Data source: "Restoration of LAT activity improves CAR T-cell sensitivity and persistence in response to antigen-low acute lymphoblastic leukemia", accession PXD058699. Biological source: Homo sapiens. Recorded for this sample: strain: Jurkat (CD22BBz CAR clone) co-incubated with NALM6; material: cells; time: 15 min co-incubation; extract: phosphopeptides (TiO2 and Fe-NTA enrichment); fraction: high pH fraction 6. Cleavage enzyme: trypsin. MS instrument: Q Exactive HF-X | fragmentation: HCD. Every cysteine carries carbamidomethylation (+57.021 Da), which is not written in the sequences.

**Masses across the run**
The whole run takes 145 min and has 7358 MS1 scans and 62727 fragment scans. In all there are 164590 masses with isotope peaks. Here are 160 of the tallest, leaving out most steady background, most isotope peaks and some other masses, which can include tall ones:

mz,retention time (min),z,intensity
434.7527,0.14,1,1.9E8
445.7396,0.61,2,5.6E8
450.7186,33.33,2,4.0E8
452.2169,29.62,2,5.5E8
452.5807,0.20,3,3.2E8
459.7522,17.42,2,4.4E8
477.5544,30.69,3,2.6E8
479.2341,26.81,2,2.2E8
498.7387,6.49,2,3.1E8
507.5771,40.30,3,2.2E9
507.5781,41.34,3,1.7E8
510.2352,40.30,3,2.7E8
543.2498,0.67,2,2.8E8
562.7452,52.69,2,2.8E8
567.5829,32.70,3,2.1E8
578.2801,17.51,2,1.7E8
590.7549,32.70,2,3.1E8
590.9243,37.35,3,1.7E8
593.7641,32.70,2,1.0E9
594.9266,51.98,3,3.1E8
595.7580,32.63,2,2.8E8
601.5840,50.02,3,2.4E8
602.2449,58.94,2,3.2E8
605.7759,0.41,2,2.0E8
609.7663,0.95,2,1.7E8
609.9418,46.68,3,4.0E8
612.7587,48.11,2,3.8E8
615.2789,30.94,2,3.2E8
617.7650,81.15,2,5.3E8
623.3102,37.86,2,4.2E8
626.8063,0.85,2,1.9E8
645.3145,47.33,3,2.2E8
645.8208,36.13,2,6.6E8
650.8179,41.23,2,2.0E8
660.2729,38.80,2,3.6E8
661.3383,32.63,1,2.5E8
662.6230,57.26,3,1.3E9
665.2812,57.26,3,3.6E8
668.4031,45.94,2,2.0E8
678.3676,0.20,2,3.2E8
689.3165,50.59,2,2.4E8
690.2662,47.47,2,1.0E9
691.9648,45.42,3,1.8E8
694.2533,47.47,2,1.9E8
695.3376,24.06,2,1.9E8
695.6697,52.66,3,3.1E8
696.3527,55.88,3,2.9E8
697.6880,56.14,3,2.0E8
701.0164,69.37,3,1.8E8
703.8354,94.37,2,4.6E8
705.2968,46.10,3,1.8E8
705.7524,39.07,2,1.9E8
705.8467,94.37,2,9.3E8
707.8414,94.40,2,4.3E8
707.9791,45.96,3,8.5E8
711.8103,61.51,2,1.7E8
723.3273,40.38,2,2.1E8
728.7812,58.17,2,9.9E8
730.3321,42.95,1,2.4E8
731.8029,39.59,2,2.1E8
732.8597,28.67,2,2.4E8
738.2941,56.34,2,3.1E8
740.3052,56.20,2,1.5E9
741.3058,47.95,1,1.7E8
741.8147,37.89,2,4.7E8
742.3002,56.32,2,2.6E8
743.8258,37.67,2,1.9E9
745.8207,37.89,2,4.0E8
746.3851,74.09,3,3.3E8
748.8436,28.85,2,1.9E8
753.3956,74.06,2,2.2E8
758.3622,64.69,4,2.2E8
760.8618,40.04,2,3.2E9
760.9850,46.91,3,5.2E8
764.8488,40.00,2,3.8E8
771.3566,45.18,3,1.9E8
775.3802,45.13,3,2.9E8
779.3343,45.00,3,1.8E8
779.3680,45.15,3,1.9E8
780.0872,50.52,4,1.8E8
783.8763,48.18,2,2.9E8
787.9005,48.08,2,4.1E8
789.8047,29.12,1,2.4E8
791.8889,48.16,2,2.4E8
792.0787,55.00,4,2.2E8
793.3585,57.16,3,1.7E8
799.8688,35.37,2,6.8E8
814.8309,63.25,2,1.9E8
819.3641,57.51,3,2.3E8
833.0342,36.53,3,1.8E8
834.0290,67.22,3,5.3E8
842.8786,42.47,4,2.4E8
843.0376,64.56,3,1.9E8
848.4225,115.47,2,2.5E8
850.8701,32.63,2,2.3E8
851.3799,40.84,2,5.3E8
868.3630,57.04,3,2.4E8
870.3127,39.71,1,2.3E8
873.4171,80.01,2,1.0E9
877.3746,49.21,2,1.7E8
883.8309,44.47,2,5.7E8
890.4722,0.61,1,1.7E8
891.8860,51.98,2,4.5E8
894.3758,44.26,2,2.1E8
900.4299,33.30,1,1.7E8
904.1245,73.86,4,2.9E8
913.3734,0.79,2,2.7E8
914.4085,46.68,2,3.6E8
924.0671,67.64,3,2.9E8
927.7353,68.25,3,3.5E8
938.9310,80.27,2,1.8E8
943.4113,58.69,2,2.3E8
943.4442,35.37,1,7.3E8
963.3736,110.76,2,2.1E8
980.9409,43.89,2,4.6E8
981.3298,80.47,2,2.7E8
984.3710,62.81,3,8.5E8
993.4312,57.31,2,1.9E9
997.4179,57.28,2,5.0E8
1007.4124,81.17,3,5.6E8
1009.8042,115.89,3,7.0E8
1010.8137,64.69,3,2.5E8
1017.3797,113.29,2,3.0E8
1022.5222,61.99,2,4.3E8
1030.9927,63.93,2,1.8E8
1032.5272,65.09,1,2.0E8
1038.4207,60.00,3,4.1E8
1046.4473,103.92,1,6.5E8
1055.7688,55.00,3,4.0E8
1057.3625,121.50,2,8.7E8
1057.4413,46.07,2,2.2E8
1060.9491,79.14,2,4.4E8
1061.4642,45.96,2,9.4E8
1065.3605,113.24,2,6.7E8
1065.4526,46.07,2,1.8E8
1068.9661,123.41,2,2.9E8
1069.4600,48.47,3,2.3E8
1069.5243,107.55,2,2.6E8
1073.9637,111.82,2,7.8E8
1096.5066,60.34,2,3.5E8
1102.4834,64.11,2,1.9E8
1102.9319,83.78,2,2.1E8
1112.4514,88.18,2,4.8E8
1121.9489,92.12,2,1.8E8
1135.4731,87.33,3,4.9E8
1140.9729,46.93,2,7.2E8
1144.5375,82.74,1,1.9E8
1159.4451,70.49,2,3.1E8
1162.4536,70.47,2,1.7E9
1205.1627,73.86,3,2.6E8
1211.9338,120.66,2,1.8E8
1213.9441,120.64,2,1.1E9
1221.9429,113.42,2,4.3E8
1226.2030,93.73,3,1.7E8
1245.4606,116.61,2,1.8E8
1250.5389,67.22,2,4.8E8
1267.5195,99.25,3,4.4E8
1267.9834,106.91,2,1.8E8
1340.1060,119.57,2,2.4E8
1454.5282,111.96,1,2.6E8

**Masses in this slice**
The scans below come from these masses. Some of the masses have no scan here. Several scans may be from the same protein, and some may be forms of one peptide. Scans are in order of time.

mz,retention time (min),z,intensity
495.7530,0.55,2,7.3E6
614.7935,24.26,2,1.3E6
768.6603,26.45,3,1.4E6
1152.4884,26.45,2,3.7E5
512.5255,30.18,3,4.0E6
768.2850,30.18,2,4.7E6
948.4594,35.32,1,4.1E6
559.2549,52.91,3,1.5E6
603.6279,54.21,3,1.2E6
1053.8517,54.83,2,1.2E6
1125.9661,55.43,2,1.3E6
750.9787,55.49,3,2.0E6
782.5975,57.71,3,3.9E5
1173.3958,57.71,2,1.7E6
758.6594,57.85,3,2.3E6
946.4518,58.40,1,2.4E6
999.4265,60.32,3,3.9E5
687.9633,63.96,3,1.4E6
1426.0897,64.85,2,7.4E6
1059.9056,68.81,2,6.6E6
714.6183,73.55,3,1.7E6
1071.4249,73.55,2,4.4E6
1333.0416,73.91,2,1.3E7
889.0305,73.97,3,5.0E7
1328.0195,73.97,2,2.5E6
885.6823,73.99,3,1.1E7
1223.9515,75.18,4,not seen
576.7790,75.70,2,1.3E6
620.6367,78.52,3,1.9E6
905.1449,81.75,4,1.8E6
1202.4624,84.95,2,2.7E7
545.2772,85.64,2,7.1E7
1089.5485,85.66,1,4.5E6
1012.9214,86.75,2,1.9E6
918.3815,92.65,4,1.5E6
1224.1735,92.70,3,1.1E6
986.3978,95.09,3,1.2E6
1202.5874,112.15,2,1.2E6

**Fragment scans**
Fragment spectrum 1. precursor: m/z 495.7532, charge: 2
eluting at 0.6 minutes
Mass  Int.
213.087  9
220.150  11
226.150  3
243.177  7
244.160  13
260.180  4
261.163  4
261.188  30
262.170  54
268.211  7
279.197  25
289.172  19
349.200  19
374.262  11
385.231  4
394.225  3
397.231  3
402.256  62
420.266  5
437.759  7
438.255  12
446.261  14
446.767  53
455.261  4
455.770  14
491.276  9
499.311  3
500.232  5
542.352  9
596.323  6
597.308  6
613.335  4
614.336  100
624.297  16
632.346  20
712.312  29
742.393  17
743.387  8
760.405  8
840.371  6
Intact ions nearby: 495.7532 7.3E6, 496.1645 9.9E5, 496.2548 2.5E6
Plausible peptides:
1. R[Label:13C(6)]GS[Phospho]LPDQK[Label:2H(4)], 0.99
Protein: F-box only protein 42 (FBXO42, Q6P3S6)
Ion assignments:
- y2+, 279.20
- y3+, 394.23
- y4+, 491.28
- b2+, 220.15
- b4+, 500.23
- b6+, 712.31
- b7+, 840.37
- y2-H2O+, 261.19
- y2-NH3+, 262.17
- b3-H3PO4+, 289.17
- b4-H3PO4+, 402.26
- b5-H3PO4+, 499.31
- b6-H3PO4+, 614.34
- b7-H3PO4+, 742.39
- parent-H3PO4++, 446.77
- int. PD, 213.09

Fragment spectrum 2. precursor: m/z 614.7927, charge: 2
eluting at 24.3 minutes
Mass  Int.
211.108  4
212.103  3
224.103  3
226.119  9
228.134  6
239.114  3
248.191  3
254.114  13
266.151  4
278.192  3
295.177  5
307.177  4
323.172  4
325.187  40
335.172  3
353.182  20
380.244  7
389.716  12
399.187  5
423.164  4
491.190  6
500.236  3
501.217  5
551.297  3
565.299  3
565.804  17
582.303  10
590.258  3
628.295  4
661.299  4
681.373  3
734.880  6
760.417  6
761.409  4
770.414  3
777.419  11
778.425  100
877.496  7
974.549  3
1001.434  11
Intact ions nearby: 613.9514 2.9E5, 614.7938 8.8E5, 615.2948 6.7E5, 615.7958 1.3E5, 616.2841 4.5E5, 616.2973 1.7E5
Plausible peptides:
1. SS[Phospho]PVPVSDTQK[Label:2H(4)], 0.80
2. S[Phospho]SPVPVSDTQK[Label:2H(4)], 0.20
Protein: Nucleolar protein 8 (NOL8, Q76FK4)
Ion assignments (top candidate):
- y3+, 380.24
- y5+, 582.30
- y6+, 681.37
- y7+, 778.43
- y7++, 389.72
- y8+, 877.50
- y9+, 974.55
- y7-H2O+, 760.42
- b3-H3PO4+, 254.11
- b4-H3PO4+, 353.18
- parent-H3PO4++, 565.80
- int. PVSD, 399.19
- int. PVSDT, 500.24
- int. PVSDTQ, 628.30

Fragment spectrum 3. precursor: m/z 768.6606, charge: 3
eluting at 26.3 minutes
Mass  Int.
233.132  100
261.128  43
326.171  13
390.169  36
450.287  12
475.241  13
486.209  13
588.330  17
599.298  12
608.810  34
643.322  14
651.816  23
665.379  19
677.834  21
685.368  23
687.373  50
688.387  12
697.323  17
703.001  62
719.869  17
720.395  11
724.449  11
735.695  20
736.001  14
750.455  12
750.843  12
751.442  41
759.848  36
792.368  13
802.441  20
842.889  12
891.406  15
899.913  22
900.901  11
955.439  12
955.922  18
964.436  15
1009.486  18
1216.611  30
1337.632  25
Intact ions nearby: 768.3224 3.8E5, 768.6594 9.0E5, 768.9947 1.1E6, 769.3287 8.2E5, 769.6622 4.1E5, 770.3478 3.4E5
Plausible peptides:
1. M[Oxidation]LENTDNSS[Phospho]PSTEHSQGLEK[Label:2H(4)], 0.85
Protein: Zinc finger CCCH-type antiviral protein 1-like (ZC3HAV1L, Q96H79)
Ion assignments:
- y4+, 450.29
- y6+, 665.38
- y7+, 802.44
- y11+, 1216.61
- y11++, 608.81
- b2+, 261.13
- b3+, 390.17
- y12-H3PO4++, 643.32
- b3-CH4SO+, 326.17
- a2+, 233.13
- parent-H3PO4+++, 736.00

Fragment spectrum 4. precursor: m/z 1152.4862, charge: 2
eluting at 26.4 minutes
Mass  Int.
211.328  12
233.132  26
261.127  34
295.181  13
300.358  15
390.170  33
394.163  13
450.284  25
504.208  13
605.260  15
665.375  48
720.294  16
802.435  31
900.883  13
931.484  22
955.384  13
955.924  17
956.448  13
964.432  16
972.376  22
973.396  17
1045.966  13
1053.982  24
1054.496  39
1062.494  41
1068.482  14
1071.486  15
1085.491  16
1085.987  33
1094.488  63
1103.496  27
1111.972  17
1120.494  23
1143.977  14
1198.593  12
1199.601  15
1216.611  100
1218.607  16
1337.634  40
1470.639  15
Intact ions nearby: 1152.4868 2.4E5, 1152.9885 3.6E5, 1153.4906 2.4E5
The same neutral mass as scan 3, at another charge and at about the same time. Recurring here: that scan's b2+, b3+, y4+, y6+, y7+ and y11+.
Plausible peptides:
1. M[Oxidation]LENTDNSS[Phospho]PSTEHSQGLEK[Label:2H(4)], 0.90
2. M[Oxidation]LENTDNS[Phospho]SPSTEHSQGLEK[Label:2H(4)], 0.05
Protein: Zinc finger CCCH-type antiviral protein 1-like (ZC3HAV1L, Q96H79)
Ion assignments (top candidate):
- y4+, 450.28
- y6+, 665.38
- y7+, 802.44
- y8+, 931.48
- y11+, 1216.61
- y13+, 1470.64
- y16++, 900.88
- b2+, 261.13
- b3+, 390.17
- b4+, 504.21
- b5+, 605.26
- b6+, 720.29
- y11-H2O+, 1198.59
- a2+, 233.13
- parent-H3PO4++, 1103.50
- parent-NH3++, 1143.98
- y11-H2O+ isotope, 1199.60

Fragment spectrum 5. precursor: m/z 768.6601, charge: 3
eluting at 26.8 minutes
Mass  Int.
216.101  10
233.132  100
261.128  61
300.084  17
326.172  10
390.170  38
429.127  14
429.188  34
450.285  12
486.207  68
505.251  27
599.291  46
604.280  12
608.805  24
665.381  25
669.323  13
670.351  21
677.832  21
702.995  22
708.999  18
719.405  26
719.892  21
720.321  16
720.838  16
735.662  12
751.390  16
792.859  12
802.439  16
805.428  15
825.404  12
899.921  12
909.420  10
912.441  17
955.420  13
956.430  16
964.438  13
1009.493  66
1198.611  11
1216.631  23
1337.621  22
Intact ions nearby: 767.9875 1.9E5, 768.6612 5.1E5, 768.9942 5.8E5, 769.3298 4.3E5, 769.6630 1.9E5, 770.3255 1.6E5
The same neutral mass as scan 4, in a different charge state and at about the same time. The peaks in common include that scan's b2+, b3+, y4+, y6+, y7+ and y11+.
Plausible peptides:
1. M[Oxidation]LENTDNSS[Phospho]PSTEHSQGLEK[Label:2H(4)], 0.70
2. M[Oxidation]LENTDNS[Phospho]SPSTEHSQGLEK[Label:2H(4)], 0.15
Protein: Zinc finger CCCH-type antiviral protein 1-like (ZC3HAV1L, Q96H79)
Ion assignments (top candidate):
- y4+, 450.29
- y6+, 665.38
- y7+, 802.44
- y11+, 1216.63
- y11++, 608.81
- y14++, 792.86
- b2+, 261.13
- b3+, 390.17
- y11-H2O+, 1198.61
- b3-CH4SO+, 326.17
- b4-H2O+, 486.21
- a2+, 233.13
- int. NT, 216.10

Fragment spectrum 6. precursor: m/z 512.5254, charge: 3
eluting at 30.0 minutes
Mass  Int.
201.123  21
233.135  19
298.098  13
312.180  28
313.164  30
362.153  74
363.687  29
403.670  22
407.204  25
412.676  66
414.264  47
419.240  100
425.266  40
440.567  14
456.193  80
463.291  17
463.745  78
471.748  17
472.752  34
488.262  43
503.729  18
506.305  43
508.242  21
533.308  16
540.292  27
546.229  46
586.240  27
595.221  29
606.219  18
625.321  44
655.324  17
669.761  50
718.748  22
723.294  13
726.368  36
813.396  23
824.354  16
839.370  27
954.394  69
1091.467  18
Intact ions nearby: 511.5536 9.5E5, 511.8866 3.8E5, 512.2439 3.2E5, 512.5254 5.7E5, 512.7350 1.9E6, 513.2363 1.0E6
Plausible peptides:
1. VSCHDS[Phospho]DDDIMR[Label:13C(6)], 0.99
Protein: Nucleolar protein 8 (NOL8, Q76FK4)
Ion assignments:
- y2+, 312.18
- y3+, 425.27
- y4+, 540.29
- y5+, 655.32
- y9++, 595.22
- y11++, 718.75
- y7-H3PO4+, 839.37
- y8-H3PO4+, 954.39
- y9-H3PO4+, 1091.47
- y9-H3PO4++, 546.23
- y11-H3PO4++, 669.76

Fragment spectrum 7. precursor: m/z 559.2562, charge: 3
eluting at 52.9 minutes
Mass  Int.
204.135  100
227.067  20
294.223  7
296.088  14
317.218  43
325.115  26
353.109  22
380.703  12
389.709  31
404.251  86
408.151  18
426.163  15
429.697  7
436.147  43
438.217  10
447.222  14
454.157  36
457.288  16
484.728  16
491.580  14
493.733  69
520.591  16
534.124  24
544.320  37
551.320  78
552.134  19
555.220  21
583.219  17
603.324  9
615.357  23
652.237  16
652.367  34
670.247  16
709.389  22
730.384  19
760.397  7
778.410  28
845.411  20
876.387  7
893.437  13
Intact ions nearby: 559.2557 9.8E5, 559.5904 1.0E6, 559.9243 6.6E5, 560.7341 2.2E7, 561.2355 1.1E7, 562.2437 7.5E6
Plausible peptides:
1. S[Phospho]TSDLDK[Label:2H(4)]DDASYLR[Label:13C(6)], 0.35
2. STS[Phospho]DLDK[Label:2H(4)]DDASYLR[Label:13C(6)], 0.30
3. ST[Phospho]SDLDK[Label:2H(4)]DDASYLR[Label:13C(6)], 0.20
Protein: Centrosomal protein of 192 kDa (CEP192, Q8TEP8)
Ion assignments (top candidate):
- y2+, 294.22
- y3+, 457.29
- y4+, 544.32
- y5+, 615.36
- y6+, 730.38
- y7+, 845.41
- y10++, 603.32

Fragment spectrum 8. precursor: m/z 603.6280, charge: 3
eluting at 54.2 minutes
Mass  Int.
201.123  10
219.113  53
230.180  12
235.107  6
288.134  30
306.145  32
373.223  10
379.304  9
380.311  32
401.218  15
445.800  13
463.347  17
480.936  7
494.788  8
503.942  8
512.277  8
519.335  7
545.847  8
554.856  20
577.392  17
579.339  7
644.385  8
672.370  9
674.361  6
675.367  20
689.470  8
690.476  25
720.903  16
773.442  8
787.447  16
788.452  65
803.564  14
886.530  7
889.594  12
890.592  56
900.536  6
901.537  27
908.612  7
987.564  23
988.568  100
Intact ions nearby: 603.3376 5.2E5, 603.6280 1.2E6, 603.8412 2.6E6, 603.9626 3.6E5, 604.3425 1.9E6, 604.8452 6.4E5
Plausible peptides:
1. NSS[Phospho]PGEASLLEK[Label:2H(4)]ETTR[Label:13C(6)], 0.65
2. NS[Phospho]SPGEASLLEK[Label:2H(4)]ETTR[Label:13C(6)], 0.20
Protein: Nucleolar protein 8 (NOL8, Q76FK4)
Ion assignments (top candidate):
- y4+, 512.28
- y5+, 644.39
- y6+, 773.44
- y7+, 886.53
- y10++, 579.34
- y12++, 672.37
- y13++, 720.90
- y13+++, 480.94

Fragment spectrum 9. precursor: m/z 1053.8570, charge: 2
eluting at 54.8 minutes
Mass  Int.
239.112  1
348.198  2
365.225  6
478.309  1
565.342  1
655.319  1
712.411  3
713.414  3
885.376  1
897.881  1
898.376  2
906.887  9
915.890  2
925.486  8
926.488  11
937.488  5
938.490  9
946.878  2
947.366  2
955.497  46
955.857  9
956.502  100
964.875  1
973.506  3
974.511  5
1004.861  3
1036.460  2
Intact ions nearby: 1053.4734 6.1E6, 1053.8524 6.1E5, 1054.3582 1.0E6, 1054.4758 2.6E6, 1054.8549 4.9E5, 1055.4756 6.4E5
Plausible peptides:
1. RNSIS[Phospho]DDDT[Phospho]DS[Phospho]EDELR, 0.30
2. RNS[Phospho]ISDDDT[Phospho]DS[Phospho]EDELR, 0.25
Protein: Nucleolar protein 8 (NOL8, Q76FK4), if the peptide is right
Ion assignments (top candidate):
- b6-H3PO4+, 655.32
- b8-H3PO4+, 885.38
- parent-H3PO4++, 1004.86

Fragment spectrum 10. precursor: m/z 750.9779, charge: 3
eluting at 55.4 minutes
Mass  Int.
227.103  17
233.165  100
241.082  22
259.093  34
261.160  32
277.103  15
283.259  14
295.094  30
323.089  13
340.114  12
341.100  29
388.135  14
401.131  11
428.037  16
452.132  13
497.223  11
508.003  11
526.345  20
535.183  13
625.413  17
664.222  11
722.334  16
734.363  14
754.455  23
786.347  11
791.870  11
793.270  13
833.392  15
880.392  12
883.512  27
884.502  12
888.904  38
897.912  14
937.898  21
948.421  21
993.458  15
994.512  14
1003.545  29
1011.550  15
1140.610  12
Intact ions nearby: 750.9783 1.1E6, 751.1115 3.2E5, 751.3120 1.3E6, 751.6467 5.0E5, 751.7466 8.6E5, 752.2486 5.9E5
Plausible peptides:
1. FLET[Phospho]DS[Phospho]EEEQEEVNEK[Label:2H(4)]K[Label:2H(4)], 0.99
Protein: Nucleolar protein 8 (NOL8, Q76FK4)
Ion assignments:
- y2+, 283.26
- y4+, 526.35
- y5+, 625.41
- y6+, 754.46
- y8+, 1011.55
- y9+, 1140.61
- b2+, 261.16
- y12-H3PO4++, 734.36
- y13-H3PO4++, 791.87
- a2+, 233.17
- int. EEE, 388.14

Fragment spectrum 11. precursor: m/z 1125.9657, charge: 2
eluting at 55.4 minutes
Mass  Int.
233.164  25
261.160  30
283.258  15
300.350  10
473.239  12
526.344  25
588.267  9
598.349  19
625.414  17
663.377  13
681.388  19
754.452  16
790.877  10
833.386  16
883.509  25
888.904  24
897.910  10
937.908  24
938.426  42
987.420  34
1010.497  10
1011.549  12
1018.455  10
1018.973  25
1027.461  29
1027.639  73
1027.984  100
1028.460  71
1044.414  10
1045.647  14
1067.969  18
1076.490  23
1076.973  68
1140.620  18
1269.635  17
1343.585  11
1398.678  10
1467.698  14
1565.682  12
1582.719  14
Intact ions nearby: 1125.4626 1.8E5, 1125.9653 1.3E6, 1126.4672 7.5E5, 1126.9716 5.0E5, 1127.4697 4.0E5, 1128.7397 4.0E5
Same neutral mass as scan 10, at another charge and at about the same time. The peaks in common include scan 10's b2+, y2+, y4+, y5+, y6+, y8+ and y9+.
Plausible peptides:
1. FLET[Phospho]DS[Phospho]EEEQEEVNEK[Label:2H(4)]K[Label:2H(4)], 0.99
Protein: Nucleolar protein 8 (NOL8, Q76FK4)
Ion assignments:
- y2+, 283.26
- y4+, 526.34
- y5+, 625.41
- y6+, 754.45
- y7+, 883.51
- y8+, 1011.55
- y9+, 1140.62
- y10+, 1269.64
- y11+, 1398.68
- y12+, 1565.68
- b2+, 261.16
- y12-H3PO4+, 1467.70
- y13-H3PO4+, 1582.72
- b4-H3PO4+, 473.24
- b5-H3PO4+, 588.27
- a2+, 233.16
- parent-H3PO4++, 1076.97

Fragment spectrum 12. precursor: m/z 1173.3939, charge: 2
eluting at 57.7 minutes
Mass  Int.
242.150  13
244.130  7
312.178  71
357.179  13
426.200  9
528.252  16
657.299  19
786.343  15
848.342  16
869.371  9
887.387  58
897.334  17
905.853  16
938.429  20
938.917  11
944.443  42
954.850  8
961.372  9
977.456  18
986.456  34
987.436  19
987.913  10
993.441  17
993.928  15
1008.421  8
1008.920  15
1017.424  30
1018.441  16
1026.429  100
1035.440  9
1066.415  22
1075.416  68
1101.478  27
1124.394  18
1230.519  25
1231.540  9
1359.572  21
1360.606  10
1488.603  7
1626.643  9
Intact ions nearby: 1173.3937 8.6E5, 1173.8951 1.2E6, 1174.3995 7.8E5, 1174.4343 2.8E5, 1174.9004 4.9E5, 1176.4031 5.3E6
Plausible peptides:
1. LQDS[Phospho]S[Phospho]S[Phospho]EEEDVTEETDHR, 0.99
Protein: Nucleolar protein 8 (NOL8, Q76FK4)
Ion assignments:
- y2+, 312.18
- y4+, 528.25
- y5+, 657.30
- y6+, 786.34
- y7+, 887.39
- y8+, 986.46
- y9+, 1101.48
- y10+, 1230.52
- y11+, 1359.57
- y12+, 1488.60
- b2+, 242.15
- b3+, 357.18
- y7-H2O+, 869.37
- b4-H3PO4+, 426.20
- parent-H3PO4++, 1124.39

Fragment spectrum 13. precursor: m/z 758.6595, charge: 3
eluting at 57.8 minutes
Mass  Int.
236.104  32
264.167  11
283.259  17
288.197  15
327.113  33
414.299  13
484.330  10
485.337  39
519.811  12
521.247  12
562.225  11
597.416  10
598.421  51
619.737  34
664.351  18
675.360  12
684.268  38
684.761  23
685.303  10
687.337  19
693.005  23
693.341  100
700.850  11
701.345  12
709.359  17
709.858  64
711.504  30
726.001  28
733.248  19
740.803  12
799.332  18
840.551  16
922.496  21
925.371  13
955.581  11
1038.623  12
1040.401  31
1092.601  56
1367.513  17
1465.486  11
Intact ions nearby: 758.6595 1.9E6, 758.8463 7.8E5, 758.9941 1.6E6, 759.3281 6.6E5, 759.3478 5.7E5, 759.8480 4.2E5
Plausible peptides:
1. NDR[Label:13C(6)]EYDS[Phospho]GDT[Phospho]DEIIAMK[Label:2H(4)]K[Label:2H(4)], 0.99
Protein: Nucleolar protein 8 (NOL8, Q76FK4)
Ion assignments:
- y2+, 283.26
- y3+, 414.30
- y4+, 485.34
- y5+, 598.42
- y6+, 711.50
- y7+, 840.55
- y8+, 955.58
- b4+, 521.25
- b6+, 799.33
- y9-H3PO4+, 1038.62
- y9-H3PO4++, 519.81
- b8-H3PO4+, 925.37
- b9-H3PO4+, 1040.40
- b12-H3PO4+, 1465.49
- b12-H3PO4++, 733.25
- parent-H3PO4+++, 726.00

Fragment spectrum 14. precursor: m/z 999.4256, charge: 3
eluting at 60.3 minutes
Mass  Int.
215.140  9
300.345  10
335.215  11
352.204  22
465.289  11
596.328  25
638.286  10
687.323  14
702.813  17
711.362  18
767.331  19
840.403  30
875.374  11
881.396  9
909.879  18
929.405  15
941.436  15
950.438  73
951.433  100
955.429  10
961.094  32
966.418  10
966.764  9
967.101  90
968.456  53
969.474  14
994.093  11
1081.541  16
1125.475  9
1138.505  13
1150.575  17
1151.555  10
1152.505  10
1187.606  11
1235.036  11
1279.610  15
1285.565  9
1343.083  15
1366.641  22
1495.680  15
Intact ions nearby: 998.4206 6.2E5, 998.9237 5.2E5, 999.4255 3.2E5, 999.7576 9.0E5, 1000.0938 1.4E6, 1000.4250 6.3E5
Plausible peptides:
1. LTDTSK[Label:2H(4)]DEENHEESES[Phospho]LQEDMLGNR[Label:13C(6)], 0.75
2. LTDTSK[Label:2H(4)]DEENHEES[Phospho]ESLQEDMLGNR[Label:13C(6)], 0.15
Protein: Cell division cycle and apoptosis regulator protein 1 (CCAR1, Q8IX12)
Ion assignments (top candidate):
- y3+, 352.20
- y4+, 465.29
- y5+, 596.33
- y6+, 711.36
- y7+, 840.40
- y8+, 968.46
- y9+, 1081.54
- b2+, 215.14
- y8-H2O+, 950.44
- y8-NH3+, 951.43
- y10-H3PO4+, 1150.58
- y11-H3PO4+, 1279.61
- y12-H3PO4+, 1366.64
- y13-H3PO4+, 1495.68
- y15-H3PO4++, 881.40
- parent-H3PO4+++, 966.76

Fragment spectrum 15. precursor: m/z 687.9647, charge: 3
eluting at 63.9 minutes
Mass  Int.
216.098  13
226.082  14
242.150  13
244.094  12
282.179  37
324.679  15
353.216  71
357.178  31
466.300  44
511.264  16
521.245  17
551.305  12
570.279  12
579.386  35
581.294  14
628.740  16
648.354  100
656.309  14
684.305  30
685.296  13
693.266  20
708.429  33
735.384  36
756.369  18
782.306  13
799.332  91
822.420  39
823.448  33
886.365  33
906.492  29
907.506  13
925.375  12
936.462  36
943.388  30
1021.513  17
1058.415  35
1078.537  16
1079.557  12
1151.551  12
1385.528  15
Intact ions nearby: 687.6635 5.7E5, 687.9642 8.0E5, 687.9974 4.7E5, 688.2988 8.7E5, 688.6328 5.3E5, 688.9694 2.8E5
Plausible peptides:
1. NDR[Label:13C(6)]EYDSGDT[Phospho]DEIIAMK[Label:2H(4)], 0.99
Protein: Nucleolar protein 8 (NOL8, Q76FK4)
Ion assignments:
- y2+, 282.18
- y3+, 353.22
- y4+, 466.30
- y5+, 579.39
- y6+, 708.43
- y7+, 823.45
- b4+, 521.25
- b5+, 684.31
- b6+, 799.33
- b7+, 886.37
- b8+, 943.39
- b9+, 1058.42
- y8-H3PO4+, 906.49
- y9-H3PO4+, 1021.51
- y9-H3PO4++, 511.26
- y10-H3PO4+, 1078.54
- b6-NH3+, 782.31
- b8-H2O+, 925.38
- b11-H3PO4++, 628.74
- b12-H3PO4+, 1385.53
- b12-H3PO4++, 693.27
- a5+, 656.31

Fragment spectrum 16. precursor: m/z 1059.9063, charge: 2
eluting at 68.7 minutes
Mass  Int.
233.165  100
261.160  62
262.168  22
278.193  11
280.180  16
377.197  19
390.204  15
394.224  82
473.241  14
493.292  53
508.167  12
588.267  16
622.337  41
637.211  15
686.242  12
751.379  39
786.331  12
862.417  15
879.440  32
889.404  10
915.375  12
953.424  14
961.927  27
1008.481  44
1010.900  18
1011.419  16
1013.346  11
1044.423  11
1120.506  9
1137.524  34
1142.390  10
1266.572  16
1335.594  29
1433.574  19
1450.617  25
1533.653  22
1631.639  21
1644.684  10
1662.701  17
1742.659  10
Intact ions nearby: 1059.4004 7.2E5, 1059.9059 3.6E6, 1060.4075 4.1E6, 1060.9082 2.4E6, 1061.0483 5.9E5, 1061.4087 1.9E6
Against scan 10, this peptide measures about 132.11 Da lighter. The peaks in common include that scan's b2+. Moved by the same mass: that scan's y4+ to 394.22 (y3+ here), y5+ to 493.29 (y4+ here), y6+ to 622.34 (y5+ here), y8+ to 879.44 (y7+ here), y9+ to 1008.48 (y8+ here).
Plausible peptides:
1. FLET[Phospho]DS[Phospho]EEEQEEVNEK[Label:2H(4)], 0.99
Protein: Nucleolar protein 8 (NOL8, Q76FK4)
Ion assignments:
- y2+, 280.18
- y3+, 394.22
- y4+, 493.29
- y5+, 622.34
- y6+, 751.38
- y7+, 879.44
- y8+, 1008.48
- y9+, 1137.52
- y10+, 1266.57
- y11+, 1433.57
- b2+, 261.16
- b3+, 390.20
- b5+, 686.24
- y2-H2O+, 262.17
- y3-NH3+, 377.20
- y7-NH3+, 862.42
- y9-NH3+, 1120.51
- y11-H3PO4+, 1335.59
- y12-H3PO4+, 1450.62
- y13-H3PO4+, 1631.64
- b4-H3PO4+, 473.24
- b5-H3PO4+, 588.27
- b8-H3PO4+, 1013.35
- b9-H3PO4+, 1142.39
- a2+, 233.17

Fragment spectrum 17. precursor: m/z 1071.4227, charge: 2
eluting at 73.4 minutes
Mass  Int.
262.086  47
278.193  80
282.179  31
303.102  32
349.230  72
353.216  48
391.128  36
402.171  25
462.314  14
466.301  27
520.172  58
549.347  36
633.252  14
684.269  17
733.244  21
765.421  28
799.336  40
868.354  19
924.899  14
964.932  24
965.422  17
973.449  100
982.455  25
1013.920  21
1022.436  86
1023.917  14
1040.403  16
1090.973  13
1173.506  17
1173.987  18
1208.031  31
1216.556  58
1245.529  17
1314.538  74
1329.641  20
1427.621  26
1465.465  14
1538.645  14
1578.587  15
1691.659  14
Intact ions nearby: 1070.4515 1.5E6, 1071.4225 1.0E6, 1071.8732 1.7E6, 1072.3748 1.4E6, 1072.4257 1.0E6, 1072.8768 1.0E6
Compared with scan 15, this peptide measures about 79.96 Da heavier. Recurring here: scan 15's b6+, y2+, y3+ and y4+.
Plausible peptides:
1. NDR[Label:13C(6)]EYDS[Phospho]GDT[Phospho]DEIIAMK[Label:2H(4)], 0.99
Protein: Nucleolar protein 8 (NOL8, Q76FK4)
Ion assignments:
- y2+, 282.18
- y3+, 353.22
- y4+, 466.30
- b6+, 799.34
- y11-H3PO4+, 1245.53
- y16-H3PO4++, 965.42
- b7-H3PO4+, 868.35
- b9-H3PO4+, 1040.40
- b12-H3PO4+, 1465.47
- b12-H3PO4++, 733.24
- b13-H3PO4+, 1578.59
- b14-H3PO4+, 1691.66
- parent-H3PO4++, 1022.44

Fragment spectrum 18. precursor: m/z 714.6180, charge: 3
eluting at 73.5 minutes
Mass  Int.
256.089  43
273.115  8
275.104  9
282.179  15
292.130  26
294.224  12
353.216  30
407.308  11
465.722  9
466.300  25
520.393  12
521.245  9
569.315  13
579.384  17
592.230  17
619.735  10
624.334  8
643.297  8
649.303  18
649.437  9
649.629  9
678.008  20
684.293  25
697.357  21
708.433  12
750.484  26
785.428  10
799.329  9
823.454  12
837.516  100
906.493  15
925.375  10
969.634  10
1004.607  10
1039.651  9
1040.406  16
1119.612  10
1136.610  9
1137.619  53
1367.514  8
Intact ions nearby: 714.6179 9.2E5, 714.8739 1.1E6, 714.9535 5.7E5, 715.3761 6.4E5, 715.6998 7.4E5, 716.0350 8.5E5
The same neutral mass as scan 17, at another charge and at about the same time. The peaks in common include scan 17's b6+, y2+, y3+ and y4+.
Plausible peptides:
1. NDR[Label:13C(6)]EYDS[Phospho]GDT[Phospho]DEIIAMK[Label:2H(4)], 0.99
Protein: Nucleolar protein 8 (NOL8, Q76FK4)
Ion assignments:
- y2+, 282.18
- y3+, 353.22
- y4+, 466.30
- y5+, 579.38
- y6+, 708.43
- y7+, 823.45
- b4+, 521.25
- b6+, 799.33
- y8-H3PO4+, 906.49
- b8-H3PO4+, 925.38
- b9-H3PO4+, 1040.41

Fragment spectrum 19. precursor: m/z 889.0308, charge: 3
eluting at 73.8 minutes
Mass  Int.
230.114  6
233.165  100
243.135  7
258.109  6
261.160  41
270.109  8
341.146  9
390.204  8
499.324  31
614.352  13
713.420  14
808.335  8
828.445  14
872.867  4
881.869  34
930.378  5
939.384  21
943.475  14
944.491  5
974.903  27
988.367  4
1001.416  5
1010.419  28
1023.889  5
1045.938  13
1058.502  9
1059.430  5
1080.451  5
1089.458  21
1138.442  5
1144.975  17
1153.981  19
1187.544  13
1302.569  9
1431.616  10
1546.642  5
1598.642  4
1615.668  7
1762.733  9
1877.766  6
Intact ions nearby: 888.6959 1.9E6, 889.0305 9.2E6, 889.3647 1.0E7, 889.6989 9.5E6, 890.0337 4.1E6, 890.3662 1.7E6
Plausible peptides:
1. FLESAAADFS[Phospho]DEDEDDDVDGR[Label:13C(6)]EK[Label:2H(4)], 0.99
Protein: Striatin (STRN, O43815)
Ion assignments:
- y4+, 499.32
- y5+, 614.35
- y6+, 713.42
- y7+, 828.45
- y8+, 943.48
- y9+, 1058.50
- y10+, 1187.54
- y11+, 1302.57
- y12+, 1431.62
- y13+, 1546.64
- y16++, 988.37
- y17++, 1023.89
- y20++, 1138.44
- b2+, 261.16
- b3+, 390.20
- y14-H3PO4+, 1615.67
- y14-H3PO4++, 808.34
- y15-H3PO4+, 1762.73
- y15-H3PO4++, 881.87
- y16-H3PO4+, 1877.77
- y16-H3PO4++, 939.38
- y17-H3PO4++, 974.90
- y18-H3PO4++, 1010.42
- y19-H3PO4++, 1045.94
- y20-H3PO4++, 1089.46
- y21-H3PO4++, 1153.98
- a2+, 233.17
- int. SAA, 230.11
- int. LE, 243.14
- int. AAD, 258.11

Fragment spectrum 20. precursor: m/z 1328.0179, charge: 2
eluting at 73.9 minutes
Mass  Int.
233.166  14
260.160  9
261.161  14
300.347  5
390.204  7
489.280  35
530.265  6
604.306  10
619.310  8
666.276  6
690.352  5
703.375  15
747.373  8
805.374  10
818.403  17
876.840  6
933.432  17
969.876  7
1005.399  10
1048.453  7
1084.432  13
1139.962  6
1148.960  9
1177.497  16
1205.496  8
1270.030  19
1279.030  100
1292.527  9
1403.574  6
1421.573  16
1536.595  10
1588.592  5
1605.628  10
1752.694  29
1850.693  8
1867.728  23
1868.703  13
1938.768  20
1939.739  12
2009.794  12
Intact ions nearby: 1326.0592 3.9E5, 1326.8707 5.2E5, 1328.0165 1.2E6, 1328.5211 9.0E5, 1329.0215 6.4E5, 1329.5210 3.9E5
Relative to scan 19, the neutral mass is about 10.05 Da lighter. Shared peaks include scan 19's b2+ and b3+. Moved by the same mass: that scan's y4+ to 489.28, y5+ to 604.31, y6+ to 703.38, y7+ to 818.40, y8+ to 933.43.
Plausible peptides:
1. FLESAAADFS[Phospho]DEDEDDDVDGREK, 0.99
Protein: Striatin (STRN, O43815)
Ion assignments:
- y4+, 489.28
- y5+, 604.31
- y6+, 703.38
- y7+, 818.40
- y8+, 933.43
- y9+, 1048.45
- y10+, 1177.50
- y11+, 1292.53
- y12+, 1421.57
- y13+, 1536.60
- b2+, 261.16
- b3+, 390.20
- b6+, 619.31
- b7+, 690.35
- b8+, 805.37
- y14-H3PO4+, 1605.63
- y15-H3PO4+, 1752.69
- y15-H3PO4++, 876.84
- y16-H3PO4+, 1867.73
- y17-H3PO4+, 1938.77
- y17-H3PO4++, 969.88
- y18-H3PO4+, 2009.79
- y18-H3PO4++, 1005.40
- y20-H3PO4++, 1084.43
- y21-H3PO4++, 1148.96
- y22-H3PO4++, 1205.50
- b5-H2O+, 530.27
- a2+, 233.17
- parent-H3PO4++, 1279.03

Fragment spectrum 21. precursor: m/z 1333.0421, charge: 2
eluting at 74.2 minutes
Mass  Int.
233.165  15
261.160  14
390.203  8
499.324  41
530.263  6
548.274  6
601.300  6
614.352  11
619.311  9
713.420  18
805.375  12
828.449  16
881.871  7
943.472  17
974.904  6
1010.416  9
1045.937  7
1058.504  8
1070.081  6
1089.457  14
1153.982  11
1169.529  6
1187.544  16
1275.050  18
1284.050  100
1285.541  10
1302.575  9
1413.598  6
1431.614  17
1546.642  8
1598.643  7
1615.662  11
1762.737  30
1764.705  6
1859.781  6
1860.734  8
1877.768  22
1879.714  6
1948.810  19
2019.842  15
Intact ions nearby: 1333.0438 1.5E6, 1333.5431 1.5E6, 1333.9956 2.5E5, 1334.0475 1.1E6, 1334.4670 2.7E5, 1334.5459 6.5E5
Same neutral mass as scan 19, at another charge and at about the same time. Shared peaks include that scan's y6+, y7+, y8+, y9+, y10+, y11+, y12+ and y13+.
Plausible peptides:
1. FLESAAADFS[Phospho]DEDEDDDVDGR[Label:13C(6)]EK[Label:2H(4)], 0.99
Protein: Striatin (STRN, O43815)
Ion assignments:
- y4+, 499.32
- y5+, 614.35
- y6+, 713.42
- y7+, 828.45
- y8+, 943.47
- y9+, 1058.50
- y10+, 1187.54
- y11+, 1302.58
- y12+, 1431.61
- y13+, 1546.64
- b2+, 261.16
- b3+, 390.20
- b5+, 548.27
- b6+, 619.31
- b8+, 805.38
- y10-H2O+, 1169.53
- y11-NH3+, 1285.54
- y12-H2O+, 1413.60
- y14-H3PO4+, 1615.66
- y15-H3PO4+, 1762.74
- y15-H3PO4++, 881.87
- y16-H3PO4+, 1877.77
- y17-H3PO4+, 1948.81
- y17-H3PO4++, 974.90
- y18-H3PO4+, 2019.84
- y18-H3PO4++, 1010.42
- y19-H3PO4++, 1045.94
- y20-H3PO4++, 1089.46
- y21-H3PO4++, 1153.98
- b5-H2O+, 530.26
- b6-H2O+, 601.30
- a2+, 233.17
- parent-H3PO4++, 1284.05

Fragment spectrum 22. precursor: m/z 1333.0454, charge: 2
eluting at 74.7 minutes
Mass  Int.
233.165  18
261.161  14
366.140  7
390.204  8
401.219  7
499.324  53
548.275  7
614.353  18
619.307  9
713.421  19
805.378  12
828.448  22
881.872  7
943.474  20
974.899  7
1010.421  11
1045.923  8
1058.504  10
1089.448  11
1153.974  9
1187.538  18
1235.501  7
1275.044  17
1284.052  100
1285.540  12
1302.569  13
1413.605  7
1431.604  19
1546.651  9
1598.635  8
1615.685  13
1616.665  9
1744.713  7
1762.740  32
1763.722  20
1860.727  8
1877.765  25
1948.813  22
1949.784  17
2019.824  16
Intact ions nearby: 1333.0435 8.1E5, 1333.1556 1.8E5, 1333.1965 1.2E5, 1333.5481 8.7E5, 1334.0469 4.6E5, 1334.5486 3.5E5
The same neutral mass as scan 19, at another charge. Recurring here: that scan's y6+, y7+, y8+, y9+, y10+, y11+, y12+ and y13+.
Plausible peptides:
1. FLESAAADFS[Phospho]DEDEDDDVDGR[Label:13C(6)]EK[Label:2H(4)], 0.99
Protein: Striatin (STRN, O43815)
Ion assignments:
- y4+, 499.32
- y5+, 614.35
- y6+, 713.42
- y7+, 828.45
- y8+, 943.47
- y9+, 1058.50
- y10+, 1187.54
- y11+, 1302.57
- y12+, 1431.60
- y13+, 1546.65
- y15+, 1860.73
- b2+, 261.16
- b3+, 390.20
- b5+, 548.28
- b6+, 619.31
- b8+, 805.38
- y11-NH3+, 1285.54
- y12-H2O+, 1413.61
- y14-H3PO4+, 1615.69
- y15-H3PO4+, 1762.74
- y15-H3PO4++, 881.87
- y16-H3PO4+, 1877.77
- y17-H3PO4+, 1948.81
- y17-H3PO4++, 974.90
- y18-H3PO4+, 2019.82
- y18-H3PO4++, 1010.42
- y20-H3PO4++, 1089.45
- y21-H3PO4++, 1153.97
- a2+, 233.17
- parent-H3PO4++, 1284.05

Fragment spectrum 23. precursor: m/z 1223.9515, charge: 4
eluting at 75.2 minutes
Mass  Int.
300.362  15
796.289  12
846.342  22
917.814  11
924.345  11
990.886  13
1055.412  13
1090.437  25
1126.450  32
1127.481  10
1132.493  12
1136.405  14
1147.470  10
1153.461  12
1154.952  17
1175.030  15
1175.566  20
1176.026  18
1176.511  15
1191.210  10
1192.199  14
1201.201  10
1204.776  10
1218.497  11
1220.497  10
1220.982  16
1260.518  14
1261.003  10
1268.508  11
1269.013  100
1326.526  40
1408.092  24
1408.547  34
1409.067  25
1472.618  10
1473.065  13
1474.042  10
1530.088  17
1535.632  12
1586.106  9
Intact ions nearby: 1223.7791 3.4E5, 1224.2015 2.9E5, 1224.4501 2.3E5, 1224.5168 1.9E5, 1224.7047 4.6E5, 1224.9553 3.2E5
Plausible peptides:
1. DDSK[Label:2H(4)]DDDET[Phospho]EEDNNQDEYDPMEAEEAEDEEDDR[Label:13C(6)]DEEEMTK[Label:2H(4)], 0.45
2. DDS[Phospho]K[Label:2H(4)]DDDETEEDNNQDEYDPMEAEEAEDEEDDR[Label:13C(6)]DEEEMTK[Label:2H(4)], 0.10
Protein: Cell division cycle and apoptosis regulator protein 1 (CCAR1, Q8IX12), if the peptide is right
Ion assignments (top candidate):
- y12+, 1535.63
- y18++, 1090.44
- y19++, 1154.95
- y20++, 1220.50
- y21++, 1269.01
- y21+++, 846.34
- y22++, 1326.53
- y25++, 1530.09
- b8+, 924.35
- b15++, 917.81
- y10-NH3+, 1260.52
- b10-H3PO4+, 1136.41

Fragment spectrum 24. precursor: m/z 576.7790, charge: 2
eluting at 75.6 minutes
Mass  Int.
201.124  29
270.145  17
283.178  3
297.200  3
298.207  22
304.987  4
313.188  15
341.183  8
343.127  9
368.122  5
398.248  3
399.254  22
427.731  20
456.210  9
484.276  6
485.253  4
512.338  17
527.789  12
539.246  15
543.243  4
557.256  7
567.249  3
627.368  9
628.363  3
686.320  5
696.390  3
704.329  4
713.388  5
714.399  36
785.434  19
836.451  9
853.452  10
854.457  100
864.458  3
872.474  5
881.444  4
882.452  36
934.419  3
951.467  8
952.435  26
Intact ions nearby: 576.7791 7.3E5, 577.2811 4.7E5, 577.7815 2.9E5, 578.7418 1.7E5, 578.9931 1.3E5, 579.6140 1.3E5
Plausible peptides:
1. SIS[Phospho]ASDLTFK[Label:2H(4)], 0.99
Protein: Coiled-coil domain-containing protein 18 (CCDC18, Q5T9S5)
Ion assignments:
- y2+, 298.21
- y3+, 399.25
- y4+, 512.34
- y5+, 627.37
- y6+, 714.40
- y7+, 785.43
- y8+, 952.44
- b2+, 201.12
- b3+, 368.12
- y6-H2O+, 696.39
- y8-H3PO4+, 854.46
- y8-H2O+, 934.42
- y8-H3PO4++, 427.73
- y9-H3PO4++, 484.28
- b3-H3PO4+, 270.15
- b4-H3PO4+, 341.18
- b6-H3PO4+, 543.24
- parent-H3PO4++, 527.79

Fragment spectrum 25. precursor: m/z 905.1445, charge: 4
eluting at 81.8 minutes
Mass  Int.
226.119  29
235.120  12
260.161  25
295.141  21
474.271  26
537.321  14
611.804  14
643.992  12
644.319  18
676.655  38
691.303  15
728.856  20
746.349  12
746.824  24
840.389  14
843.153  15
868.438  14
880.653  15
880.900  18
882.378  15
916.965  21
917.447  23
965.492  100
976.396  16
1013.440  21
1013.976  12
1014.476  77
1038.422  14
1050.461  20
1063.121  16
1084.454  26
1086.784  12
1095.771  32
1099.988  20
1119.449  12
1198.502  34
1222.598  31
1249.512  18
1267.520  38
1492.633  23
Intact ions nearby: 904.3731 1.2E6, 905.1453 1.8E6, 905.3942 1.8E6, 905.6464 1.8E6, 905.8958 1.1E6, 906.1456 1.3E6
Plausible peptides:
1. TPQMHGTEMANS[Phospho]PQPPPLS[Phospho]PHPCDVVDEGVTK[Label:2H(4)], 0.90
Protein: Mediator of RNA polymerase II transcription subunit 13 (MED13, Q9UHV7)
Ion assignments:
- y5+, 537.32
- y11+, 1222.60
- y11++, 611.80
- y13++, 728.86
- y18++, 1014.48
- y18+++, 676.66
- b8+, 882.38
- b10+, 1084.45
- b11+, 1198.50
- y5-H2O++, 260.16
- y16-H3PO4++, 868.44
- y17-H3PO4++, 916.97
- b12-H3PO4+, 1267.52
- b14-H3PO4+, 1492.63
- b14-H3PO4++, 746.82
- parent-H3PO4++++, 880.65
- int. PQ, 226.12
- int. PH, 235.12
- parent-H3PO4++++ isotope, 880.90

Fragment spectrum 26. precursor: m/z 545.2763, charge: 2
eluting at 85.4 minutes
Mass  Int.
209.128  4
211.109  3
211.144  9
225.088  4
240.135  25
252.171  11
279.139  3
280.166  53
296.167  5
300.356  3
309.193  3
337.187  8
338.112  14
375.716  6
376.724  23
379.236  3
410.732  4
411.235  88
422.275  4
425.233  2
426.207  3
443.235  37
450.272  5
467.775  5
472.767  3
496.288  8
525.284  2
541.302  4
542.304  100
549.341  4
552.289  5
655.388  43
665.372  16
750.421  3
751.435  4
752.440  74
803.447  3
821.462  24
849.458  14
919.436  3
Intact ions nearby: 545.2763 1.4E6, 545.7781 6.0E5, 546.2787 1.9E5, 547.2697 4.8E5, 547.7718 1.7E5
Plausible peptides:
1. GIS[Phospho]PIVFDR[Label:13C(6)], 0.99
Protein: YTH domain-containing protein 1 (YTHDC1, Q96MU7)
Ion assignments:
- y2+, 296.17
- y3+, 443.24
- y4+, 542.30
- y5+, 655.39
- y6+, 752.44
- y6++, 376.72
- y7+, 919.44
- b3+, 338.11
- y2-NH3+, 279.14
- y3-NH3+, 426.21
- y7-H3PO4+, 821.46
- y7-H3PO4++, 411.24
- y8-H3PO4++, 467.78
- b3-H3PO4+, 240.14
- b4-H3PO4+, 337.19
- b5-H3PO4+, 450.27
- b6-H3PO4+, 549.34
- parent-H3PO4++, 496.29
- int. PI, 211.14

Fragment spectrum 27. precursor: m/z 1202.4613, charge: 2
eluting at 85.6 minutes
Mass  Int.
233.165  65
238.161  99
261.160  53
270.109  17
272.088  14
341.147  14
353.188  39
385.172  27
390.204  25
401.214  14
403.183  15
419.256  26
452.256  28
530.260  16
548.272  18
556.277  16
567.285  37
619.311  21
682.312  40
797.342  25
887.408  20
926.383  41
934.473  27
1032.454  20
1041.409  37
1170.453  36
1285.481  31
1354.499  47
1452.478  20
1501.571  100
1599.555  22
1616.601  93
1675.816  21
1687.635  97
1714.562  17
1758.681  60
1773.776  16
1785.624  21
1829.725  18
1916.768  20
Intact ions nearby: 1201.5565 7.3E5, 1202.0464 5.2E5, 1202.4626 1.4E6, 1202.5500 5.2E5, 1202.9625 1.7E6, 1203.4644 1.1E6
Against scan 20, this peptide measures about 251.11 Da lighter. Recurring here: scan 20's b2+, b3+ and b6+. Shifted by that mass: that scan's y4+ to 238.16 (y2+ here), y5+ to 353.19 (y3+ here), y6+ to 452.26 (y4+ here), y7+ to 567.29 (y5+ here), y8+ to 682.31 (y6+ here).
Plausible peptides:
1. FLESAAADFS[Phospho]DEDEDDDVDGR[Label:13C(6)], 0.99
Protein: Striatin (STRN, O43815)
Ion assignments:
- y2+, 238.16
- y3+, 353.19
- y4+, 452.26
- y5+, 567.29
- y6+, 682.31
- y7+, 797.34
- y8+, 926.38
- y9+, 1041.41
- y10+, 1170.45
- y11+, 1285.48
- y12+, 1452.48
- y13+, 1599.56
- y14+, 1714.56
- y15+, 1785.62
- b2+, 261.16
- b3+, 390.20
- b5+, 548.27
- b6+, 619.31
- y12-H3PO4+, 1354.50
- y13-H3PO4+, 1501.57
- y14-H3PO4+, 1616.60
- y15-H3PO4+, 1687.64
- y16-H3PO4+, 1758.68
- y17-H3PO4+, 1829.73
- b5-H2O+, 530.26
- a2+, 233.17

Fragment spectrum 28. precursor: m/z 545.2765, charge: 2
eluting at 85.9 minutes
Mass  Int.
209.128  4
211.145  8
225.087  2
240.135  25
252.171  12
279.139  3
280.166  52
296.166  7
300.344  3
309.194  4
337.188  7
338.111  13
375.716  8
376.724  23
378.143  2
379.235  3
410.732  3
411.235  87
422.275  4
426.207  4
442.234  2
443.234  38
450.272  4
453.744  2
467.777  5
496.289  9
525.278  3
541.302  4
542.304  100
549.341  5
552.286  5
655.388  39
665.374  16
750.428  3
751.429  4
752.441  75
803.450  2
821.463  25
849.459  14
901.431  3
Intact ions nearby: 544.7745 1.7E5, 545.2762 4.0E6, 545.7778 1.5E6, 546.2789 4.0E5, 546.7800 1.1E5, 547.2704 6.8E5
The same precursor as scan 26 and at about the same time. The peaks in common include scan 26's b3+, y2+, y3+, y4+, y5+, y6+ and y6++.
Plausible peptides:
1. GIS[Phospho]PIVFDR[Label:13C(6)], 0.99
Protein: YTH domain-containing protein 1 (YTHDC1, Q96MU7)
Ion assignments:
- y2+, 296.17
- y3+, 443.23
- y4+, 542.30
- y5+, 655.39
- y6+, 752.44
- y6++, 376.72
- b3+, 338.11
- y2-NH3+, 279.14
- y3-NH3+, 426.21
- y4-NH3+, 525.28
- y7-H3PO4+, 821.46
- y7-H2O+, 901.43
- y7-H3PO4++, 411.24
- y8-H3PO4++, 467.78
- b3-H3PO4+, 240.14
- b4-H3PO4+, 337.19
- b5-H3PO4+, 450.27
- b6-H3PO4+, 549.34
- parent-H3PO4++, 496.29
- int. PI, 211.15
- int. IS[Phospho]P, 378.14

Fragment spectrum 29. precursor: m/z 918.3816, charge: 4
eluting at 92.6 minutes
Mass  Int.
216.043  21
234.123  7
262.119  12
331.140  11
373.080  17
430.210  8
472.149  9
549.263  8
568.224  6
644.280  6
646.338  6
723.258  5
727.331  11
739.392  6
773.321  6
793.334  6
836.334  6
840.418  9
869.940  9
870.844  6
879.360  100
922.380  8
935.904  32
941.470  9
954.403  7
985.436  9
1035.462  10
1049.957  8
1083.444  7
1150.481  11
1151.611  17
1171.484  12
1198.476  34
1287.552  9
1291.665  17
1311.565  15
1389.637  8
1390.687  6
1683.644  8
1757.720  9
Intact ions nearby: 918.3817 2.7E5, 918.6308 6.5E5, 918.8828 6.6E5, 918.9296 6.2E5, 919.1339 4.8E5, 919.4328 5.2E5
Plausible peptides:
1. EPT[Phospho]EEKEEEDIYEVLPDEEHDLEEDESGTR, 0.75
2. EPTEEKEEEDIY[Phospho]EVLPDEEHDLEEDESGTR, 0.20
Protein: Src kinase-associated phosphoprotein 1 (SKAP1, Q86WV1)
Ion assignments (top candidate):
- y5+, 549.26
- y7+, 793.33
- y8+, 922.38
- y9+, 1035.46
- y10+, 1150.48
- y11+, 1287.55
- y11++, 644.28
- y13++, 773.32
- y15+, 1757.72
- y15++, 879.36
- y16++, 935.90
- y17++, 985.44
- y18++, 1049.96
- y15-NH3++, 870.84
- b5-H3PO4+, 568.22
- b8-H3PO4+, 954.40
- b9-H3PO4+, 1083.44
- b10-H3PO4+, 1198.48
- b11-H3PO4+, 1311.57
- b13-H2O+, 1683.64
- int. PDEEHD, 723.26

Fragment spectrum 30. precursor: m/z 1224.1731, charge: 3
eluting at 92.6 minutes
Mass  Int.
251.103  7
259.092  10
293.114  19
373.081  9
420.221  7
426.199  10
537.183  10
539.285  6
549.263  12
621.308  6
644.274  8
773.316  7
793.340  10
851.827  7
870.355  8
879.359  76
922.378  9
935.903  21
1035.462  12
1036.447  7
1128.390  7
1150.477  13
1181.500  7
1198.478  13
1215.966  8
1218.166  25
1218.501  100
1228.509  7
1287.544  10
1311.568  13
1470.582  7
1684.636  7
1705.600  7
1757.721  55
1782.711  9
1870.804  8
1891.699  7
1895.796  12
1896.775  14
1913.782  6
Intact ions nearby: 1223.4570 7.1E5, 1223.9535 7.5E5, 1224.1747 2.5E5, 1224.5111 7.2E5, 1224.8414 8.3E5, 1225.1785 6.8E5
Plausible peptides:
1. EPT[Phospho]EEKEEEDIYEVLPDEEHDLEEDESGTR, 0.55
2. EPTEEKEEEDIY[Phospho]EVLPDEEHDLEEDESGTR, 0.35
Protein: Src kinase-associated phosphoprotein 1 (SKAP1, Q86WV1)
Ion assignments (top candidate):
- y4+, 420.22
- y5+, 549.26
- y7+, 793.34
- y8+, 922.38
- y9+, 1035.46
- y10+, 1150.48
- y11+, 1287.54
- y11++, 644.27
- y13++, 773.32
- y15+, 1757.72
- y15++, 879.36
- y16+, 1870.80
- y16++, 935.90
- b15+, 1913.78
- y15-H2O++, 870.36
- b10-H3PO4+, 1198.48
- b11-H3PO4+, 1311.57
- b13-NH3+, 1684.64
- b14-H2O+, 1782.71
- b15-H2O+, 1895.80
- b15-NH3+, 1896.78
- parent-H2O+++, 1218.17
- parent-NH3+++, 1218.50
- int. EE, 259.09
- int. YE, 293.11

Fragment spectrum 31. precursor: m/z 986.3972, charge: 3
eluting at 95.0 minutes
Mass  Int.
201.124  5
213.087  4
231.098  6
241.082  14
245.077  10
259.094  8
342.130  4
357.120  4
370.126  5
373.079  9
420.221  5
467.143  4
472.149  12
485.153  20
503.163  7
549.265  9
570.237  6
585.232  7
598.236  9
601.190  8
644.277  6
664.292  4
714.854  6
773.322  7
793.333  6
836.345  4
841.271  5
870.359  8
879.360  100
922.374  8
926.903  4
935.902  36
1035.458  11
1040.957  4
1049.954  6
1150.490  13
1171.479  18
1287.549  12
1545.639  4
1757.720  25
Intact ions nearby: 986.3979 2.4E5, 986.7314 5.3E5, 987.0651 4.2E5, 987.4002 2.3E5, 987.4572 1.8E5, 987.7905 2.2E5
Plausible peptides:
1. EEEDIY[Phospho]EVLPDEEHDLEEDESGTR, 0.99
Protein: Src kinase-associated phosphoprotein 1 (SKAP1, Q86WV1)
Ion assignments:
- y4+, 420.22
- y5+, 549.27
- y6+, 664.29
- y7+, 793.33
- y8+, 922.37
- y9+, 1035.46
- y10+, 1150.49
- y11+, 1287.55
- y11++, 644.28
- y13+, 1545.64
- y13++, 773.32
- y15+, 1757.72
- y15++, 879.36
- y16++, 935.90
- y18++, 1049.95
- y19++, 1171.48
- b2+, 259.09
- b4+, 503.16
- y15-H2O++, 870.36
- y16-H2O++, 926.90
- y18-H2O++, 1040.96
- b2-H2O+, 241.08
- b3-H2O+, 370.13
- b4-H2O+, 485.15
- b5-H2O+, 598.24
- b6-H2O+, 841.27
- a2+, 231.10
- int. PD, 213.09
- int. ED, 245.08
- int. PDE, 342.13
- int. IY[Phospho], 357.12
- int. Y[Phospho]E, 373.08
- int. DIY[Phospho], 472.15
- int. IY[Phospho]EV, 585.23
- int. EDIY[Phospho], 601.19

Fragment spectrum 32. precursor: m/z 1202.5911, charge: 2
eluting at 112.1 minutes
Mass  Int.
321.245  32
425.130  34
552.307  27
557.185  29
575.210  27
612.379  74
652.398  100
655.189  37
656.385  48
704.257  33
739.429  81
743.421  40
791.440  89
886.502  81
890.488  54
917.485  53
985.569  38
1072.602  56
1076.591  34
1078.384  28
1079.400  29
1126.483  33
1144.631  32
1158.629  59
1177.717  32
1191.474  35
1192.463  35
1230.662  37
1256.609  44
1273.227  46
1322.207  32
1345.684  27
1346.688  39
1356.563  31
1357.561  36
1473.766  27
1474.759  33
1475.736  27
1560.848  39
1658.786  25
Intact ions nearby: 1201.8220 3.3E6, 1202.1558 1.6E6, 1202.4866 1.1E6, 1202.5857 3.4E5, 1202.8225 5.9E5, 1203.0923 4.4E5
Plausible peptides:
1. SDITSELSTTIIQGS[Phospho]PAALEER[Label:13C(6)], 0.60
Protein: Centrosomal protein of 192 kDa (CEP192, Q8TEP8), if the peptide is right
Ion assignments:
- y4+, 552.31
- y7+, 791.44
- y11+, 1256.61
- y15+, 1658.79
- y9-H3PO4+, 917.49
- y10-NH3+, 1126.48
- y11-H3PO4+, 1158.63
- y15-H3PO4+, 1560.85

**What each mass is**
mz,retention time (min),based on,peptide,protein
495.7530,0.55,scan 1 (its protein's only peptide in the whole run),R[Label:13C(6)]GS[Phospho]LPDQK[Label:2H(4)],FBXO42 (rests on one peptide)
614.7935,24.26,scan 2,SS[Phospho]PVPVSDTQK[Label:2H(4)] (site uncertain),NOL8
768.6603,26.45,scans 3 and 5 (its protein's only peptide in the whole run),M[Oxidation]LENTDNSS[Phospho]PSTEHSQGLEK[Label:2H(4)],ZC3HAV1L (rests on one peptide)
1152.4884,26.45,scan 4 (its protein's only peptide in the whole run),M[Oxidation]LENTDNSS[Phospho]PSTEHSQGLEK[Label:2H(4)] (site uncertain),ZC3HAV1L (rests on one peptide)
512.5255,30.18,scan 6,VSCHDS[Phospho]DDDIMR[Label:13C(6)],NOL8
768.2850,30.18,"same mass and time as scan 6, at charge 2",VSCHDS[Phospho]DDDIMR[Label:13C(6)],NOL8
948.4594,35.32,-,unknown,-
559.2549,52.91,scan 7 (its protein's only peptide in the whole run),S[Phospho]TSDLDK[Label:2H(4)]DDASYLR[Label:13C(6)] (site uncertain),CEP192 (rests on one peptide)
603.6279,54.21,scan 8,NSS[Phospho]PGEASLLEK[Label:2H(4)]ETTR[Label:13C(6)] (site uncertain),NOL8
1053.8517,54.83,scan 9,RNSIS[Phospho]DDDT[Phospho]DS[Phospho]EDELR (only a guess),"NOL8, if the peptide is right"
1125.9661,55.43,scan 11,FLET[Phospho]DS[Phospho]EEEQEEVNEK[Label:2H(4)]K[Label:2H(4)],NOL8
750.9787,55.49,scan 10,FLET[Phospho]DS[Phospho]EEEQEEVNEK[Label:2H(4)]K[Label:2H(4)],NOL8
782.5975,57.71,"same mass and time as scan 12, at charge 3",LQDS[Phospho]S[Phospho]S[Phospho]EEEDVTEETDHR,NOL8
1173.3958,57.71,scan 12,LQDS[Phospho]S[Phospho]S[Phospho]EEEDVTEETDHR,NOL8
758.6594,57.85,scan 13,NDR[Label:13C(6)]EYDS[Phospho]GDT[Phospho]DEIIAMK[Label:2H(4)]K[Label:2H(4)],NOL8
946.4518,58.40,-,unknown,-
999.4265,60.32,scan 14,LTDTSK[Label:2H(4)]DEENHEESES[Phospho]LQEDMLGNR[Label:13C(6)] (site uncertain),CCAR1
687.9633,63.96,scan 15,NDR[Label:13C(6)]EYDSGDT[Phospho]DEIIAMK[Label:2H(4)],NOL8
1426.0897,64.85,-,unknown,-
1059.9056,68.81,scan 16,FLET[Phospho]DS[Phospho]EEEQEEVNEK[Label:2H(4)],NOL8
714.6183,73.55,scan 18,NDR[Label:13C(6)]EYDS[Phospho]GDT[Phospho]DEIIAMK[Label:2H(4)],NOL8
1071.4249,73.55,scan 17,NDR[Label:13C(6)]EYDS[Phospho]GDT[Phospho]DEIIAMK[Label:2H(4)],NOL8
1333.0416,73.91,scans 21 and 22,FLESAAADFS[Phospho]DEDEDDDVDGR[Label:13C(6)]EK[Label:2H(4)],STRN
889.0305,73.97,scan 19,FLESAAADFS[Phospho]DEDEDDDVDGR[Label:13C(6)]EK[Label:2H(4)],STRN
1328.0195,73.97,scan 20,FLESAAADFS[Phospho]DEDEDDDVDGREK,STRN
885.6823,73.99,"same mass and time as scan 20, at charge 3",FLESAAADFS[Phospho]DEDEDDDVDGREK,STRN
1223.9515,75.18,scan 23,DDSK[Label:2H(4)]DDDET[Phospho]EEDNNQDEYDPMEAEEAEDEEDDR[Label:13C(6)]DEEEMTK[Label:2H(4)] (only a guess),"CCAR1, if the peptide is right"
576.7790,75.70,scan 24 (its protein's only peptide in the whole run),SIS[Phospho]ASDLTFK[Label:2H(4)],CCDC18 (rests on one peptide)
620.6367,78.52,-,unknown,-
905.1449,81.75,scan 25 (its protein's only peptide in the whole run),TPQMHGTEMANS[Phospho]PQPPPLS[Phospho]PHPCDVVDEGVTK[Label:2H(4)],MED13 (rests on one peptide)
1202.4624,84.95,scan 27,FLESAAADFS[Phospho]DEDEDDDVDGR[Label:13C(6)],STRN
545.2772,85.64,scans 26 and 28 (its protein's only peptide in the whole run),GIS[Phospho]PIVFDR[Label:13C(6)],YTHDC1 (rests on one peptide)
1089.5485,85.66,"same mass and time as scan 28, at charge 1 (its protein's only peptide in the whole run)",GIS[Phospho]PIVFDR[Label:13C(6)],YTHDC1 (rests on one peptide)
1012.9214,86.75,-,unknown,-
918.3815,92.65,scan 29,EPT[Phospho]EEKEEEDIYEVLPDEEHDLEEDESGTR (site uncertain),SKAP1
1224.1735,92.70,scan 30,EPT[Phospho]EEKEEEDIYEVLPDEEHDLEEDESGTR (site uncertain),SKAP1
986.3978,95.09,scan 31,EEEDIY[Phospho]EVLPDEEHDLEEDESGTR,SKAP1
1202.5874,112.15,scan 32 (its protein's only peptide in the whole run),SDITSELSTTIIQGS[Phospho]PAALEER[Label:13C(6)] (uncertain),"CEP192, if the peptide is right (rests on one peptide)"

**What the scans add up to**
- Scans 2, 6, 8, 10, 11, 12, 13, 15, 16, 17 and 18: 8 peptides of Nucleolar protein 8 (NOL8, Q76FK4). These scans cover residues 267-277, 360-389, 885-901 and 1079-1112 of its 1167 residues. Scan 9 may belong here too.
- Scans 19, 20, 21, 22 and 27: 2 peptides of Striatin (STRN, O43815). These scans cover residues 236-258 of its 780 residues.
- Scans 29, 30 and 31: 2 peptides of Src kinase-associated phosphoprotein 1 (SKAP1, Q86WV1). These scans cover residues 260-289 of its 359 residues.